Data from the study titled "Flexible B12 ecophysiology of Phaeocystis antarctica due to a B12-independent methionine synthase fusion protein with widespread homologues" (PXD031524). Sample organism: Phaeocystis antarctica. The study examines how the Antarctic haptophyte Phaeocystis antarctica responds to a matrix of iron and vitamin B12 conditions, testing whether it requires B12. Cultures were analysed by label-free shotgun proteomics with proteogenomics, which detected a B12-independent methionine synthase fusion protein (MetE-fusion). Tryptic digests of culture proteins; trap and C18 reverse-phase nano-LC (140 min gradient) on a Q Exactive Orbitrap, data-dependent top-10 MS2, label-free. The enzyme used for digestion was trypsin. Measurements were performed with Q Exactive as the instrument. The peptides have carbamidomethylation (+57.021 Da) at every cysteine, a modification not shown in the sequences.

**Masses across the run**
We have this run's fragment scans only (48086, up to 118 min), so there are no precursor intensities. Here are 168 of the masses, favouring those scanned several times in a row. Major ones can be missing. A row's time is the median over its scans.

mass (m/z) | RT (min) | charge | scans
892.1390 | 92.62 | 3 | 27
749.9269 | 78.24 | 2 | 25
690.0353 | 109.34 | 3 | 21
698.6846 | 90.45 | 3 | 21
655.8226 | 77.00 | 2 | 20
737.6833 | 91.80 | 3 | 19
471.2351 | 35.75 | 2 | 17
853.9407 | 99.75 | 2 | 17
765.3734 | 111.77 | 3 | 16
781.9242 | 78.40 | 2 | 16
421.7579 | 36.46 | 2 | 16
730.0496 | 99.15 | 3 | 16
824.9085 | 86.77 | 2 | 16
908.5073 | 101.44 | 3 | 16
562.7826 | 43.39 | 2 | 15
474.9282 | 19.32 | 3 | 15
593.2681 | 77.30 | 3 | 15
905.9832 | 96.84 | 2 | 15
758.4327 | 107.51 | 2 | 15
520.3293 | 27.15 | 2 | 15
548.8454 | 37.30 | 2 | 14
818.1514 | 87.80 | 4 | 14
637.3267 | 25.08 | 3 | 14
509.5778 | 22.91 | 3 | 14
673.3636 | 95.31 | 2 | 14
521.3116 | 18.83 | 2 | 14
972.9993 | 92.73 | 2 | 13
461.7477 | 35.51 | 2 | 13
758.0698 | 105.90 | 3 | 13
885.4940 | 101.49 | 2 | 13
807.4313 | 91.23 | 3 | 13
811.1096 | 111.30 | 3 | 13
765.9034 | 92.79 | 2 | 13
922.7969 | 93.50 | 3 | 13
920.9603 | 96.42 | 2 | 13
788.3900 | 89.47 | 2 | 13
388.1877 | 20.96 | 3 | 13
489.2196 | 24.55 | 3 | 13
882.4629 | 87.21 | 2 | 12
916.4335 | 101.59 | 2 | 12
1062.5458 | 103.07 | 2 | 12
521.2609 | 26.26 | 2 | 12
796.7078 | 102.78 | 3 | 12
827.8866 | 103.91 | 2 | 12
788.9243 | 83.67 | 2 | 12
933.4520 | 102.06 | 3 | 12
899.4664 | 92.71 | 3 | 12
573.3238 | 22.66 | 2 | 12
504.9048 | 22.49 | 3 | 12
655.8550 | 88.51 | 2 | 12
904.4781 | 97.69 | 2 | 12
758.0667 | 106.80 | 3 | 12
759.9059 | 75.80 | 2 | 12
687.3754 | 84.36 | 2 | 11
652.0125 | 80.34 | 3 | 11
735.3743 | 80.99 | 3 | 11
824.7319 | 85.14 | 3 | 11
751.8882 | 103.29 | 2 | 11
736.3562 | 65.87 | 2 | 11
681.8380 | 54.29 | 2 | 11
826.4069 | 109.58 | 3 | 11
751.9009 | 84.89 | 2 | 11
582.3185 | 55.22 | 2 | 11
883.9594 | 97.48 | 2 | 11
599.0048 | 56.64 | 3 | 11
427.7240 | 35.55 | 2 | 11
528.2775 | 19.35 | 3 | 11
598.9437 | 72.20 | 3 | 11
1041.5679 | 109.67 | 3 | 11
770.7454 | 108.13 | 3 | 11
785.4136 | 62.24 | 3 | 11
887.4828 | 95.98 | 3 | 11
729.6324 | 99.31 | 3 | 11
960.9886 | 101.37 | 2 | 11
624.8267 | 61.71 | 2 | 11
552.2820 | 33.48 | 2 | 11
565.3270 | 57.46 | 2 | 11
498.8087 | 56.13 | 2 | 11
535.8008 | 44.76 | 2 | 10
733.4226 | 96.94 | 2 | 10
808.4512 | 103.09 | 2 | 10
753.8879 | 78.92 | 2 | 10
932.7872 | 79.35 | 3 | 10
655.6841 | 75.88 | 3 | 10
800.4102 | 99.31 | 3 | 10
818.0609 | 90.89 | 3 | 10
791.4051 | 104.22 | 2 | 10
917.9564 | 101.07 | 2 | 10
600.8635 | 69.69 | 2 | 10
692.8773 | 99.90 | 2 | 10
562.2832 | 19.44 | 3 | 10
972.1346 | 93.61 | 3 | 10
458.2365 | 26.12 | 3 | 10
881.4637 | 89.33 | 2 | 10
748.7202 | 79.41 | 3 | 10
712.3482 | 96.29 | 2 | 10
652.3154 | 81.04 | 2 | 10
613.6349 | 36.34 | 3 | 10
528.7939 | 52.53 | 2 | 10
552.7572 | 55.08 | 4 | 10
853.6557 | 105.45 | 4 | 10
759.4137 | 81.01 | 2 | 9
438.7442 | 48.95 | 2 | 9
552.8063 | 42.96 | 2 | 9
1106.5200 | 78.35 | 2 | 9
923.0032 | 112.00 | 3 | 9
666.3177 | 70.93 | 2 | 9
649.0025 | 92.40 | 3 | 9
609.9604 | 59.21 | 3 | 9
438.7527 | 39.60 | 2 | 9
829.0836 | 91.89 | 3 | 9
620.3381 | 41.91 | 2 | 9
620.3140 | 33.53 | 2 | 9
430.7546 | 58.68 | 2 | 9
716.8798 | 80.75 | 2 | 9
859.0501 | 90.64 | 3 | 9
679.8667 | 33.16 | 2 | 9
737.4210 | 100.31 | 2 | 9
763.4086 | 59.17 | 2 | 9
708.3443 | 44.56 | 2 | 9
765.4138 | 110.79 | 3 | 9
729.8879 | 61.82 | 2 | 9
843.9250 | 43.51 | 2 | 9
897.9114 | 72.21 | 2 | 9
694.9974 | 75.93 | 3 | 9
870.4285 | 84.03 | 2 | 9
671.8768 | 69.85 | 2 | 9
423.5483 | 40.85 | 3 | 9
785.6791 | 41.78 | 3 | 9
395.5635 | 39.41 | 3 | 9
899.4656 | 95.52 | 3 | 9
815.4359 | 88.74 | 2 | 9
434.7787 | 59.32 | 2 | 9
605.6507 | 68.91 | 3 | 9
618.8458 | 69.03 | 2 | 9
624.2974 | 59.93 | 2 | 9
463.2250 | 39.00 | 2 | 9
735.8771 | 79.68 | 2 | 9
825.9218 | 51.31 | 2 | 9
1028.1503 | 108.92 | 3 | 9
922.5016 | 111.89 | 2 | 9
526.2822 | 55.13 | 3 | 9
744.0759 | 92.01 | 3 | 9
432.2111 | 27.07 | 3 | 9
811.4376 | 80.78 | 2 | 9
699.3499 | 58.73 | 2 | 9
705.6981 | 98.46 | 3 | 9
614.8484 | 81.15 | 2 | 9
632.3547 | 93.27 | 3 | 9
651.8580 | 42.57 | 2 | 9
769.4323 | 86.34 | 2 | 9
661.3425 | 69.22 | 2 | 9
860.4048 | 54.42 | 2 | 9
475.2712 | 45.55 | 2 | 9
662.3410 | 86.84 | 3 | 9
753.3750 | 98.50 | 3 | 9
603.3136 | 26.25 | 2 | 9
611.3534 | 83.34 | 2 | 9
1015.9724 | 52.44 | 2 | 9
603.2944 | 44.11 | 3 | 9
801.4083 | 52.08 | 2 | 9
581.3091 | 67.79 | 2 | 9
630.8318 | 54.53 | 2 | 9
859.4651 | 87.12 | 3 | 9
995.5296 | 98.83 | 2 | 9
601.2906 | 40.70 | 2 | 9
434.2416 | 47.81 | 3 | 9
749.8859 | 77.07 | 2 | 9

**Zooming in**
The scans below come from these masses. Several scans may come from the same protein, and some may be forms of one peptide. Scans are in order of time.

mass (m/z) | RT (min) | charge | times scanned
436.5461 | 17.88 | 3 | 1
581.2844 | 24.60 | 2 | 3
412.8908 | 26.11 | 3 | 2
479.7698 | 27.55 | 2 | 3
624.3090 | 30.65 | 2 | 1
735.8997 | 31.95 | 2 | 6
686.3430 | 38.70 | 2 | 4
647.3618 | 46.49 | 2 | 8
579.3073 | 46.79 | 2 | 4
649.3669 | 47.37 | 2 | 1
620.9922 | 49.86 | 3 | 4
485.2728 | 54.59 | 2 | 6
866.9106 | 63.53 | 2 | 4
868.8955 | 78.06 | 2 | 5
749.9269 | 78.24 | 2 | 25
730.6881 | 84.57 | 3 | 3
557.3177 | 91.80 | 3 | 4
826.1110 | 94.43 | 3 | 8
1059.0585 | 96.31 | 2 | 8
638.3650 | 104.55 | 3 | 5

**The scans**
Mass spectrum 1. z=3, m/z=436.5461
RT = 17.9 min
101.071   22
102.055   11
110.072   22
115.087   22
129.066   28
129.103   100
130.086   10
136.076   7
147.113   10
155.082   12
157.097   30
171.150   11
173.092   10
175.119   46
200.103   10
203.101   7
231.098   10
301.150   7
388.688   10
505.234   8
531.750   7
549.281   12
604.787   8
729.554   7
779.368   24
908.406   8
Best hit: VGAATETEMKDR
Probability: 98%
Source protein: Chaperonin GroEL (groEL, G9FI54)
Matched peaks:
y1	175.119
y4	549.281
y6	779.368
y7	908.406
y8²⁺	505.234
y11²⁺	604.787
b2	157.097
y9-H2O²⁺	531.750
a2	129.103
internal GA-CO	101.071
internal GA	129.066
internal AT-H2O	155.082
internal AT	173.092
internal GAA	200.103
internal TE-CO	203.101
internal TE	231.098
internal GAAT	301.150
imm. E	102.055

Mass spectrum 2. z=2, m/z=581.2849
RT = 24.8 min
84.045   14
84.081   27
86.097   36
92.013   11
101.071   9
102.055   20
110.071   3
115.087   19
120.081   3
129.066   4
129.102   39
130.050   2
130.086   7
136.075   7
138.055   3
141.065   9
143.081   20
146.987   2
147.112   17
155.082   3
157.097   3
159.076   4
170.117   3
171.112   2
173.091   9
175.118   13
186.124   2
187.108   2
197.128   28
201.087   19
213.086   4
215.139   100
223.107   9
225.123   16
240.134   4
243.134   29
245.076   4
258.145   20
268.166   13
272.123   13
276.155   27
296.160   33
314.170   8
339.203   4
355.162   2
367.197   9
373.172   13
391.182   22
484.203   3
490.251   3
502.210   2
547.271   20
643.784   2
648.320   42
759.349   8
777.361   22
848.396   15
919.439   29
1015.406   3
Best hit: ELAAETGVDEK
Probability: 99%
Source protein: FAD-binding FR-type domain-containing protein (PANT1444_LOCUS22166, A0A7S0I6K3)
Matched peaks:
y1	147.112
y2	276.155
y3	391.182
y4	490.251
y5	547.271
y6	648.320
y7	777.361
y8	848.396
y9	919.439
b2	243.134
b3	314.170
y1-H2O	129.102
y1-NH3	130.086
y2-H2O	258.145
y3-H2O	373.172
y7-H2O	759.349
b2-H2O	225.123
b3-H2O	296.160
b4-H2O	367.197
a1	102.055
a2	215.139
internal AA-CO	115.087
internal TG-H2O	141.065
internal AA	143.081
internal GV	157.097
internal TG	159.076
internal AE-CO	173.091
internal AE	201.087
internal DE	245.076
internal AAE	272.123
imm. E-H2O	84.045
imm. K-NH3	84.081
imm. L/I	86.097

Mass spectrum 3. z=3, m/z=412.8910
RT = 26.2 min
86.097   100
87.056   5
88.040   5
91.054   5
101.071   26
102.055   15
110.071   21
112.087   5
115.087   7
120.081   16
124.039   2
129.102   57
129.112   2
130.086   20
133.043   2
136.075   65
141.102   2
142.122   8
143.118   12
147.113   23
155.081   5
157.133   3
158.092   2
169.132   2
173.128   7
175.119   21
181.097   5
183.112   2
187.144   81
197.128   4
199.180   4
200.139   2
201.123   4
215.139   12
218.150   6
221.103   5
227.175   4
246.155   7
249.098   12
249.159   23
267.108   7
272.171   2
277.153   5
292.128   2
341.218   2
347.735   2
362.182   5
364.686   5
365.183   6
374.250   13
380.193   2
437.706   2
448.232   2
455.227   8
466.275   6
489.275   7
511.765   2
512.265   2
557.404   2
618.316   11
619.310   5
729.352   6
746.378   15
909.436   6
Best hit: TILYQEDARK
Probability: 95%
Source protein: Chaperonin GroEL (groEL, G9FI54)
Matched peaks:
y1	147.113
y3	374.250
y4	489.275
y5	618.316
y6	746.378
y7	909.436
y7²⁺	455.227
y8²⁺	511.765
b2	215.139
y1-H2O	129.102
y1-NH3	130.086
y6-NH3	729.352
y6-H2O²⁺	364.686
y6-NH3²⁺	365.183
b2-H2O	197.128
a2	187.144
internal IL-CO	199.180
internal IL	227.175
internal LY-CO	249.159
internal LY	277.153
internal YQ	292.128
imm. L/I	86.097
imm. D	88.040
imm. Q	101.071
imm. E	102.055
imm. R-NH3	112.087
imm. R	129.112
imm. Y	136.075
y8²⁺+i	512.265

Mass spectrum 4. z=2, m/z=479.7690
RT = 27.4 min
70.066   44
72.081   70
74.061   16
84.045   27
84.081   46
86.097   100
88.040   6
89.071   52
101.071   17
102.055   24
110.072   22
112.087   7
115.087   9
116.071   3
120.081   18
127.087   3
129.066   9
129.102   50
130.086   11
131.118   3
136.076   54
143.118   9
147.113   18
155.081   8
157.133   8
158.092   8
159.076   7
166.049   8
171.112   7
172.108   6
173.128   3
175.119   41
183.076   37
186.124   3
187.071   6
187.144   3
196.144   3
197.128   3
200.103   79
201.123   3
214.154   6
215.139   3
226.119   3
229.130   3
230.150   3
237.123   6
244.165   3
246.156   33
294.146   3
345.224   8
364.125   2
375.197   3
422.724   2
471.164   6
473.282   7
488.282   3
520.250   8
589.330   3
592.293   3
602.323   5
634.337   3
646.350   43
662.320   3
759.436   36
Best hit: AQIGTIEAR
Probability: 99%
Source protein: ATP synthase CF0 B subunit (atpF, G9FIC4)
Matched peaks:
y1	175.119
y2	246.156
y3	375.197
y4	488.282
y5	589.330
y6	646.350
y7	759.436
b2	200.103
y1-NH3	158.092
y2-NH3	229.130
b2-NH3	183.076
a2	172.108
imm. T	74.061
imm. E-H2O	84.045
imm. L/I	86.097
imm. Q	101.071
imm. E	102.055
imm. R-NH3	112.087

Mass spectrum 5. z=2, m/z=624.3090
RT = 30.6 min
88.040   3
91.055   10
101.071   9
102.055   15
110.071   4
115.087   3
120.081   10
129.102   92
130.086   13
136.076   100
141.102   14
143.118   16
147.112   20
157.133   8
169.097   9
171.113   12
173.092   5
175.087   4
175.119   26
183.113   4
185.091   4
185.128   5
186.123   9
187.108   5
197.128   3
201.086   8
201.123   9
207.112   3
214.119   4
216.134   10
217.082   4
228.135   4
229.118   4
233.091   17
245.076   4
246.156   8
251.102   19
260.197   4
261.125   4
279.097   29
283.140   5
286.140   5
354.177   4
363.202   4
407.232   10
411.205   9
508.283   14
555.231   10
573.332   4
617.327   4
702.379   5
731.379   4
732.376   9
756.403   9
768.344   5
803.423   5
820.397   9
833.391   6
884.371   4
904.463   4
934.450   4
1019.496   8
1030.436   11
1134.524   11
Best hit: IDDTTEVVEAR
Probability: 90%
Source protein: Adenylate kinase (PANT1444_LOCUS19974, A0A7S0I340)
Matched peaks:
y1	175.119
y2	246.156
y5	573.332
y6	702.379
y7	803.423
y8	904.463
y9	1019.496
y10	1134.524
b2	229.118
a2	201.123
imm. D	88.040
imm. E	102.055

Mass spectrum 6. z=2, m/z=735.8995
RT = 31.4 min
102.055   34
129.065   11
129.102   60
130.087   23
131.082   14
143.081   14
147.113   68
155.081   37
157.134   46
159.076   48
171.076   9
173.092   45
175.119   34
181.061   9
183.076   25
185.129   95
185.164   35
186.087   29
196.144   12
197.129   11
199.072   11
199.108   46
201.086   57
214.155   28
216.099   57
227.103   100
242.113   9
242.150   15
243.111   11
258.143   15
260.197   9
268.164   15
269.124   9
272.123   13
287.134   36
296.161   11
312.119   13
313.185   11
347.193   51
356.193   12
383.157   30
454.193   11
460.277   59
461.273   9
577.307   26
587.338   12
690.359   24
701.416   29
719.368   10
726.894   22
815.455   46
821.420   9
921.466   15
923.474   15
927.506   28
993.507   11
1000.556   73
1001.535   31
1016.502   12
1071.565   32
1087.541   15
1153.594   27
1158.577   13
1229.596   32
Best hit: IATNAGQNGAIIAEK
Probability: 99%
Source protein: Chaperonin GroEL (groEL, G9FI54)
Matched peaks:
y1	147.113
y3	347.193
y4	460.277
y7	701.416
y8	815.455
y10	1000.556
y11	1071.565
b2	185.129
y1-H2O	129.102
y1-NH3	130.087
y2-H2O	258.143
b3-H2O	268.164
b11-H2O	993.507
a2	157.134
parent-H2O²⁺	726.894
internal GAI	242.150
internal NAG	243.111
internal ATN-H2O	269.124
internal ATN	287.134
internal NGAI	356.193
imm. E	102.055

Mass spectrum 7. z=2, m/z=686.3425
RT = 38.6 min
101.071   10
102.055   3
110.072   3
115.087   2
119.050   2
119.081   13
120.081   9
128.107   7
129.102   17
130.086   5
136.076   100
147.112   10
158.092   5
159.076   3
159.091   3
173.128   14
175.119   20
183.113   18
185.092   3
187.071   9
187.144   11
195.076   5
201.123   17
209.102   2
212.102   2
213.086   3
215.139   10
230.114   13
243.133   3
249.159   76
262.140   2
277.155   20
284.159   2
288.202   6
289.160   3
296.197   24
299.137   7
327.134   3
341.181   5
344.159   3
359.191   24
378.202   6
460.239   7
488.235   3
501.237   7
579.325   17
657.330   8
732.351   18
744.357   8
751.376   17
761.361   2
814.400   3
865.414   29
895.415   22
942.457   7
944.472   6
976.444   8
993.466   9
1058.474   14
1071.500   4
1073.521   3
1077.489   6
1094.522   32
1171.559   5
Best hit: VTLYYGSQTPDK
Probability: 99%
Source protein: FAD-binding FR-type domain-containing protein (PANT1444_LOCUS22166, A0A7S0I6K3)
Matched peaks:
y1	147.112
y2	262.140
y3	359.191
y4	460.239
y7	732.351
y8	895.415
y9	1058.474
y10	1171.559
b2	201.123
y1-H2O	129.102
y1-NH3	130.086
y3-H2O	341.181
b2-H2O	183.113
b3-H2O	296.197
a2	173.128
internal TLY	378.202
imm. Q	101.071
imm. Y	136.076

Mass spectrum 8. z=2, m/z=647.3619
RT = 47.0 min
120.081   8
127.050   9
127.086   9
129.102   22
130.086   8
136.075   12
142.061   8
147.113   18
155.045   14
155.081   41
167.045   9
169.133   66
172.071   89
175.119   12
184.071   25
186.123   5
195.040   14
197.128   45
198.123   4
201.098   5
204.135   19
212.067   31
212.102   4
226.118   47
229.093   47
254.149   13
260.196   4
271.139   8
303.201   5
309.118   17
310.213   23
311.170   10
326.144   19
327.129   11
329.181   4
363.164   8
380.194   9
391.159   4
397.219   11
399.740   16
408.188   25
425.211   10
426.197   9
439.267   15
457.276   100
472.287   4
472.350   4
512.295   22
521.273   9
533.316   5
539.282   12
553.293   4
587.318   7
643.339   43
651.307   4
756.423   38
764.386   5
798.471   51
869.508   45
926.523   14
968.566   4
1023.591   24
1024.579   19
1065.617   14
Best hit: none found

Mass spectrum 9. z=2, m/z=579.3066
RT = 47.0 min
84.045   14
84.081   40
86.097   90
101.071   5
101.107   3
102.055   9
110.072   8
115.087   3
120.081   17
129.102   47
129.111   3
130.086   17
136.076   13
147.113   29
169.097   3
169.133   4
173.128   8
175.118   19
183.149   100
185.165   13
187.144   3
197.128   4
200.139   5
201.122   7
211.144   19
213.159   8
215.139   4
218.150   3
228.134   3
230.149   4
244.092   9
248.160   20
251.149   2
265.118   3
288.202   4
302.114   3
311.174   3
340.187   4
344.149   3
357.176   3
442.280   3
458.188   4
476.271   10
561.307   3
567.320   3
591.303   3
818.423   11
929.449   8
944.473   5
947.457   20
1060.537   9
Best hit: PIENIDDITK
Probability: 99%
Source protein: Chaperonin GroEL (groEL, G9FI54)
Matched peaks:
y1	147.113
y2	248.160
y4	476.271
y5	591.303
y7	818.423
y8	947.457
y9	1060.537
b2	211.144
b3	340.187
b5	567.320
y1-H2O	129.102
y1-NH3	130.086
y2-H2O	230.149
y8-H2O	929.449
a2	183.149
internal IT-CO	187.144
internal IT-H2O	197.128
internal NI-CO	200.139
internal IT	215.139
internal NI	228.134
internal EN	244.092
internal IEN	357.176
internal NIDD	458.188
imm. E-H2O	84.045
imm. K-NH3	84.081
imm. L/I	86.097
imm. K	101.107
imm. E	102.055

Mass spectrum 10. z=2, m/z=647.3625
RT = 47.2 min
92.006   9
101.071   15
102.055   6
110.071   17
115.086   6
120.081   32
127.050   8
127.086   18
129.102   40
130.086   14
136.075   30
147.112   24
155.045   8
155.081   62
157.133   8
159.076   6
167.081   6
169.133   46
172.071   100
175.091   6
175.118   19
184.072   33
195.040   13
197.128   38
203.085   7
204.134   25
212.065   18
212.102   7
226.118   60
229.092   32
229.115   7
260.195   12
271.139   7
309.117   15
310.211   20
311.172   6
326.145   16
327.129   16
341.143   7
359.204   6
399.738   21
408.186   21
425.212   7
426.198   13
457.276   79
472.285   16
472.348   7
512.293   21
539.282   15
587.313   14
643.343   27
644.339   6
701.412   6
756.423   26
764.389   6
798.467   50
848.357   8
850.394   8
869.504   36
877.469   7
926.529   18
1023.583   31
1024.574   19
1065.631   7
Best hit: unidentified

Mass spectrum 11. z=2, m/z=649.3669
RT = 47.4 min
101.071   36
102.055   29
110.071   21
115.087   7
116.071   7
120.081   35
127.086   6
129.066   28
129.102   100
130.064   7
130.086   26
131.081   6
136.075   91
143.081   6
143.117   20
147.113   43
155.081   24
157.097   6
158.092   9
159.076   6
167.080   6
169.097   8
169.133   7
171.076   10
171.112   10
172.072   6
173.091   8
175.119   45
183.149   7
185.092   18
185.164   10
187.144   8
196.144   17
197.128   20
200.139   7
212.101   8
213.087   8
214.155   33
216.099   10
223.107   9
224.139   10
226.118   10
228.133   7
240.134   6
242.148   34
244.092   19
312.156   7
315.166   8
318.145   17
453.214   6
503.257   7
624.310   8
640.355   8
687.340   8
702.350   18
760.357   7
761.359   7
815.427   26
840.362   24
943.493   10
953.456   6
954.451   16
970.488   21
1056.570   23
Best hit: QILQLAQAQER
Probability: 99%
Source protein: Clp R domain-containing protein (PANT1444_LOCUS13541, A0A7S0HT39)
Matched peaks:
y1	175.119
y4	503.257
y6	702.350
y7	815.427
y8	943.493
y9	1056.570
b2	242.148
y1-NH3	158.092
b2-H2O	224.139
a1	101.071
a2	214.155
parent-H2O²⁺	640.355
imm. E	102.055

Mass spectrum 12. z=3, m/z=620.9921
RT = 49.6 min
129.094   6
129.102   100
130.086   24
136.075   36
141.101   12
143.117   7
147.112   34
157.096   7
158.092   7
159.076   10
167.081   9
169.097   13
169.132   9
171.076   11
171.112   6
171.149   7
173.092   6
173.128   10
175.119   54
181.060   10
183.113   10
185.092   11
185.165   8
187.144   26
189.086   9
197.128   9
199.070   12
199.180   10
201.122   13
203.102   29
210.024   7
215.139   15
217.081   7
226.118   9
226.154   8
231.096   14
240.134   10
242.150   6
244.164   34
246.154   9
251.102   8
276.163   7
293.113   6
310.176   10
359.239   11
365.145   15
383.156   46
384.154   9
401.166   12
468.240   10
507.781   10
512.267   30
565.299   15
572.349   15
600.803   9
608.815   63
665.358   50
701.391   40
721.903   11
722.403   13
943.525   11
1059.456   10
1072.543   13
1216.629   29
Best hit: ESTTIISDANKENVLAR
Probability: 99%
Source protein: Chaperonin GroEL (groEL, G9FI54)
Matched peaks:
y1	175.119
y2	246.154
y3	359.239
y5	572.349
y6	701.391
y8	943.525
y9²⁺	507.781
y10²⁺	565.299
y11	1216.629
y11²⁺	608.815
y12²⁺	665.358
y13²⁺	721.903
b2	217.081
y1-NH3	158.092
b2-H2O	199.070
b4-H2O	401.166
a2	189.086
y13²⁺+i	722.403

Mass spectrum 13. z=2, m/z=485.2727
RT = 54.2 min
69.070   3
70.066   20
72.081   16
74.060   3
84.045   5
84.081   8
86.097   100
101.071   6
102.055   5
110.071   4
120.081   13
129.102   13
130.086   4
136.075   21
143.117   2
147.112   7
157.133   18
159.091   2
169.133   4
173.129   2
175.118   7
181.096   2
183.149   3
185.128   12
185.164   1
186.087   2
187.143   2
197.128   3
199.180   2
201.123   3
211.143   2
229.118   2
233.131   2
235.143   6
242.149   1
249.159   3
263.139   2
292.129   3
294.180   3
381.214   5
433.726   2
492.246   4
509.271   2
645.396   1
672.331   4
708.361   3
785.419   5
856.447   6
Best hit: IALYQSFK
Probability: 99%
Source protein: RNA helicase (PANT1444_LOCUS2960, A0A7S0HC35)
Matched peaks:
y1	147.112
y2	294.180
y3	381.214
y4	509.271
y5	672.331
y6	785.419
y7	856.447
b2	185.128
y1-H2O	129.102
y1-NH3	130.086
y4-NH3	492.246
a2	157.133
internal YQ	292.129
imm. Q-NH3	84.045
imm. K-NH3	84.081
imm. L/I	86.097
imm. Q	101.071
imm. F	120.081
imm. Y	136.075

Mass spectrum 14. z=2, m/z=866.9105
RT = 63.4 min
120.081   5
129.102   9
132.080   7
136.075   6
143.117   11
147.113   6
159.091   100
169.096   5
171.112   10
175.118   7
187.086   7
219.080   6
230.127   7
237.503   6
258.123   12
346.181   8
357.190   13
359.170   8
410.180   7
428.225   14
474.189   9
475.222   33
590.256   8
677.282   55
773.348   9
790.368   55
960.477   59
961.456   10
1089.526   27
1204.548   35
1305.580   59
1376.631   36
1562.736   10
Best hit: AVWATDEGLISDEGNR
Probability: 99%
Source protein: ER membrane protein complex subunit 1 (PANT1444_LOCUS17877, A0A7S0HXN2)
Matched peaks:
y1	175.118
y3	346.181
y4	475.222
y5	590.256
y6	677.282
y7	790.368
y9	960.477
y10	1089.526
y11	1204.548
y12	1305.580
y13	1376.631
y14	1562.736
b2	171.112
b3	357.190
b4	428.225
b7	773.348
a2	143.117
internal WA-CO	230.127
internal WA	258.123
internal WAT	359.170
imm. W	159.091

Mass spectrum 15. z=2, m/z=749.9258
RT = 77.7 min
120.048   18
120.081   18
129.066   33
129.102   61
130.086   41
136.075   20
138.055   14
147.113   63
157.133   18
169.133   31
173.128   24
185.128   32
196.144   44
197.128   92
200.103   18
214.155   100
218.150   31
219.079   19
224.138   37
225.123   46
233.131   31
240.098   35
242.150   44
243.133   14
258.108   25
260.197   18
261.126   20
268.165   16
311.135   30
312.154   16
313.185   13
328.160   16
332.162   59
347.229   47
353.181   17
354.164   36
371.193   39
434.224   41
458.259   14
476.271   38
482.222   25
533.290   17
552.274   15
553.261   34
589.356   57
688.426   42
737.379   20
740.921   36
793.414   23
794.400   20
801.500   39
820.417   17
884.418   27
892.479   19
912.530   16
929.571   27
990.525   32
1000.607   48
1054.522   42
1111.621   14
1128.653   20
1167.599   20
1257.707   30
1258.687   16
Best hit: QLEQAQLVIESIK
Probability: 99%
Source protein: ATP synthase CF0 B subunit (atpF, G9FIC4)
Matched peaks:
y1	147.113
y2	260.197
y3	347.229
y4	476.271
y5	589.356
y6	688.426
y7	801.500
y8	929.571
y9	1000.607
y10	1128.653
y11	1257.707
b2	242.150
b3	371.193
y1-H2O	129.102
y1-NH3	130.086
y4-H2O	458.259
y8-NH3	912.530
b2-H2O	224.138
b2-NH3	225.123
b3-H2O	353.181
b3-NH3	354.164
b4-NH3	482.222
b5-H2O	552.274
b5-NH3	553.261
b7-H2O	793.414
b7-NH3	794.400
b8-H2O	892.479
a2	214.155
parent-H2O²⁺	740.921
internal QA	200.103
internal EQ-H2O	240.098
internal LE	243.133
internal EQ	258.108
internal AQL	313.185
internal QAQ	328.160

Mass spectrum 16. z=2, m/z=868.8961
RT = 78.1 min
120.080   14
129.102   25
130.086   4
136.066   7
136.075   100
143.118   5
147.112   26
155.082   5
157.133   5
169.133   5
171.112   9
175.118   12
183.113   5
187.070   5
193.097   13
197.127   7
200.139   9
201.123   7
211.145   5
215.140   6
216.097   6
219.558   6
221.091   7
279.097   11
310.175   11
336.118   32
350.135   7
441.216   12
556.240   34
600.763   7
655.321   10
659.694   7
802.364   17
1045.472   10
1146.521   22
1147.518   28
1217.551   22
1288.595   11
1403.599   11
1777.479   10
Best hit: IGYDAATNEFVDMYK
Probability: 99%
Source protein: Chaperonin GroEL (groEL, G9FI54)
Matched peaks:
y1	147.112
y2	310.175
y3	441.216
y4	556.240
y5	655.321
y8	1045.472
y9	1146.521
y10	1217.551
y11	1288.595
y12	1403.599
b2	171.112
y1-H2O	129.102
y1-NH3	130.086
y10-NH3²⁺	600.763
a2	143.118
internal DA	187.070
internal GY-CO	193.097
internal TN	216.097
internal GY	221.091
internal YD	279.097
internal GYD	336.118
internal YDA	350.135
imm. F	120.080
imm. Y	136.075
y9+i	1147.518

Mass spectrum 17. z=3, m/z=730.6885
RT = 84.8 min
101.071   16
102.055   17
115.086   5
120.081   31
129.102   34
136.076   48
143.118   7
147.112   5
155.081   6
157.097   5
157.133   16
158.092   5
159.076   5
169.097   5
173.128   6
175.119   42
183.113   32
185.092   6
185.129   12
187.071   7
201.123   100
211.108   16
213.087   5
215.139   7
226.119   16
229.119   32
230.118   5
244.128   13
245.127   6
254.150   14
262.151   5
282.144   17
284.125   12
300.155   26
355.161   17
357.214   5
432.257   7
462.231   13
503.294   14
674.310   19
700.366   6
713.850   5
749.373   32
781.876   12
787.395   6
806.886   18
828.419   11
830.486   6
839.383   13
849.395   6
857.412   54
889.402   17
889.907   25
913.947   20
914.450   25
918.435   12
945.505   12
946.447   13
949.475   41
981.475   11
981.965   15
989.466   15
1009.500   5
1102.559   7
Best hit: none found

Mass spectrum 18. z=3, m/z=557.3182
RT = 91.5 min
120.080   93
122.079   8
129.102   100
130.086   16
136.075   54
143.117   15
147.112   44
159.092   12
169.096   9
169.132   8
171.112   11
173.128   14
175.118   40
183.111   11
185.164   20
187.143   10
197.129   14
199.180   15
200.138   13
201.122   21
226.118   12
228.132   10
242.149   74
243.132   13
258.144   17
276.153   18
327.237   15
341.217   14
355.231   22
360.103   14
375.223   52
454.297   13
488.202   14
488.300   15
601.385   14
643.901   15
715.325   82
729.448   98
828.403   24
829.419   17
Best hit: NLKDDELLGALIVEK
Probability: 99%
Source protein: Chaperonin GroEL (groEL, G9FI54)
Matched peaks:
y1	147.112
y2	276.153
y3	375.223
y4	488.300
y5	601.385
y7	729.448
b2	228.132
b6	715.325
b7	828.403
y1-H2O	129.102
y1-NH3	130.086
y2-H2O	258.144
a2	200.138
internal LGA	242.149
internal LLGA	355.231
internal DDE	360.103

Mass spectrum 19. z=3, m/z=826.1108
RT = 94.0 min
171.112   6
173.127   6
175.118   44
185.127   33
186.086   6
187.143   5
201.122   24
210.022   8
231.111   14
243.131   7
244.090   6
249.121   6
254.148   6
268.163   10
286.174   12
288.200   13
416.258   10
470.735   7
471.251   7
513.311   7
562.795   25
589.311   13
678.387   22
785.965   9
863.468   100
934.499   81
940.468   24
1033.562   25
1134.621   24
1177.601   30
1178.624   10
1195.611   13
Best hit: AITIKPADGAADAFTVAGQYVQIR
Probability: 99%
Source protein: FAD-binding FR-type domain-containing protein (PANT1444_LOCUS22166, A0A7S0I6K3)
Matched peaks:
y1	175.118
y2	288.200
y3	416.258
y5	678.387
y7	863.468
y8	934.499
y9	1033.562
y10	1134.621
b2	185.127
b3	286.174
b12²⁺	562.795
b13	1195.611
b3-H2O	268.163
b13-H2O	1177.601
b13-H2O²⁺	589.311
internal VA	171.112
internal TV-CO	173.127
internal GQ	186.086
internal TV	201.122
internal FT-H2O	231.111
internal ADG	244.090
internal FT	249.121

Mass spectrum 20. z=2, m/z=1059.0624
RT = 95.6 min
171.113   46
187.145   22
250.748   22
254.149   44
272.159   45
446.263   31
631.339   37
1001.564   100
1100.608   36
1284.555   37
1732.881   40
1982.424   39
Best hit: VATISAGNDTSVGSLIANAIDK
Probability: 90%
Source protein: Chaperonin GroEL (groEL, G9FI54)
Matched peaks:
y4	446.263
y6	631.339
y10	1001.564
y18	1732.881
b2	171.113
b3	272.159
b3-H2O	254.149

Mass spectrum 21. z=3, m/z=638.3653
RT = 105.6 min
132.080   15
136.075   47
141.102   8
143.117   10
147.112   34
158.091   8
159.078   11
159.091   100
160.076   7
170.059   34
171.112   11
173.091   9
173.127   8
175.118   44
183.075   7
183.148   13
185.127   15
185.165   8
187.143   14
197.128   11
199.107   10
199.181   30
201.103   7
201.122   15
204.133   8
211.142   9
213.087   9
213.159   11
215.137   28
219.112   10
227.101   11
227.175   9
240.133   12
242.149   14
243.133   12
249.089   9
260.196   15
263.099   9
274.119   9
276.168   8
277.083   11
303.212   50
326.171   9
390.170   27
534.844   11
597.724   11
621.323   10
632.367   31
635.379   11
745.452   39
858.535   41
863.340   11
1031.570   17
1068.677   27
Best hit: M(ox)EIVLENPLILITDKR
Probability: 99%
Source protein: Chaperonin GroEL (groEL, G9FI54)
Matched peaks:
y1	175.118
y2	303.212
y5	632.367
y6	745.452
y7	858.535
y9	1068.677
y9²⁺	534.844
b2	277.083
b3	390.170
y1-NH3	158.091
b2-CH4SO	213.087
b3-CH4SO	326.171
a2	249.089

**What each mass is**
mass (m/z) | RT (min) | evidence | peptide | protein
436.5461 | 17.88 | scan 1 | VGAATETEMKDR | groEL
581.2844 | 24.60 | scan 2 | ELAAETGVDEK | FAD-binding FR-type domain-containing protein (A0A7S0I6K3)
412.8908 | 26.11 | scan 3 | TILYQEDARK | groEL
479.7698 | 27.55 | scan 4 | AQIGTIEAR | atpF
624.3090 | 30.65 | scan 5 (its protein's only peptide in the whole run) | IDDTTEVVEAR | Adenylate kinase (A0A7S0I340) (rests on one peptide)
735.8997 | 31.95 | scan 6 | IATNAGQNGAIIAEK | groEL
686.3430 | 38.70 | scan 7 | VTLYYGSQTPDK | FAD-binding FR-type domain-containing protein (A0A7S0I6K3)
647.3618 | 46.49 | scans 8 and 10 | unlabelled | -
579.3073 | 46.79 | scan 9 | PIENIDDITK | groEL
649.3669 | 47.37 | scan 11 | QILQLAQAQER | Clp R domain-containing protein (A0A7S0HT39)
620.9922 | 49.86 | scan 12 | ESTTIISDANKENVLAR | groEL
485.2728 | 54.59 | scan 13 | IALYQSFK | RNA helicase (A0A7S0HC35)
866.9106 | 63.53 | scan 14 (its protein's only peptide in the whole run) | AVWATDEGLISDEGNR | ER membrane protein complex subunit 1 (A0A7S0HXN2) (rests on one peptide)
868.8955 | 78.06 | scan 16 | IGYDAATNEFVDMYK | groEL
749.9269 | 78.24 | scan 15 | QLEQAQLVIESIK | atpF
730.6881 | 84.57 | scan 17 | unlabelled | -
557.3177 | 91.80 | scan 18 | NLKDDELLGALIVEK | groEL
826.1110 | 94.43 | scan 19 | AITIKPADGAADAFTVAGQYVQIR | FAD-binding FR-type domain-containing protein (A0A7S0I6K3)
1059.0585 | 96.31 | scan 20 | VATISAGNDTSVGSLIANAIDK | groEL
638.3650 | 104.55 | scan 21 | M(ox)EIVLENPLILITDKR | groEL

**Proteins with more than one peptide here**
- Scans 1, 3, 6, 9, 12, 16, 18, 20 and 21: 9 peptides of Chaperonin GroEL (groEL, G9FI54). These scans cover residues 5-14, 137-168, 211-226, 329-345, 381-392, 433-447, 456-470 and 478-492 of its 530 residues.
- Scans 2, 7 and 19: 3 peptides of FAD-binding FR-type domain-containing protein (PANT1444_LOCUS22166, A0A7S0I6K3). These scans cover residues 72-95, 193-204 and 269-279 of its 285 residues.
- Scans 4 and 15: 2 peptides of ATP synthase CF0 B subunit (atpF, G9FIC4). These scans cover residues 81-93 and 124-132 of its 175 residues.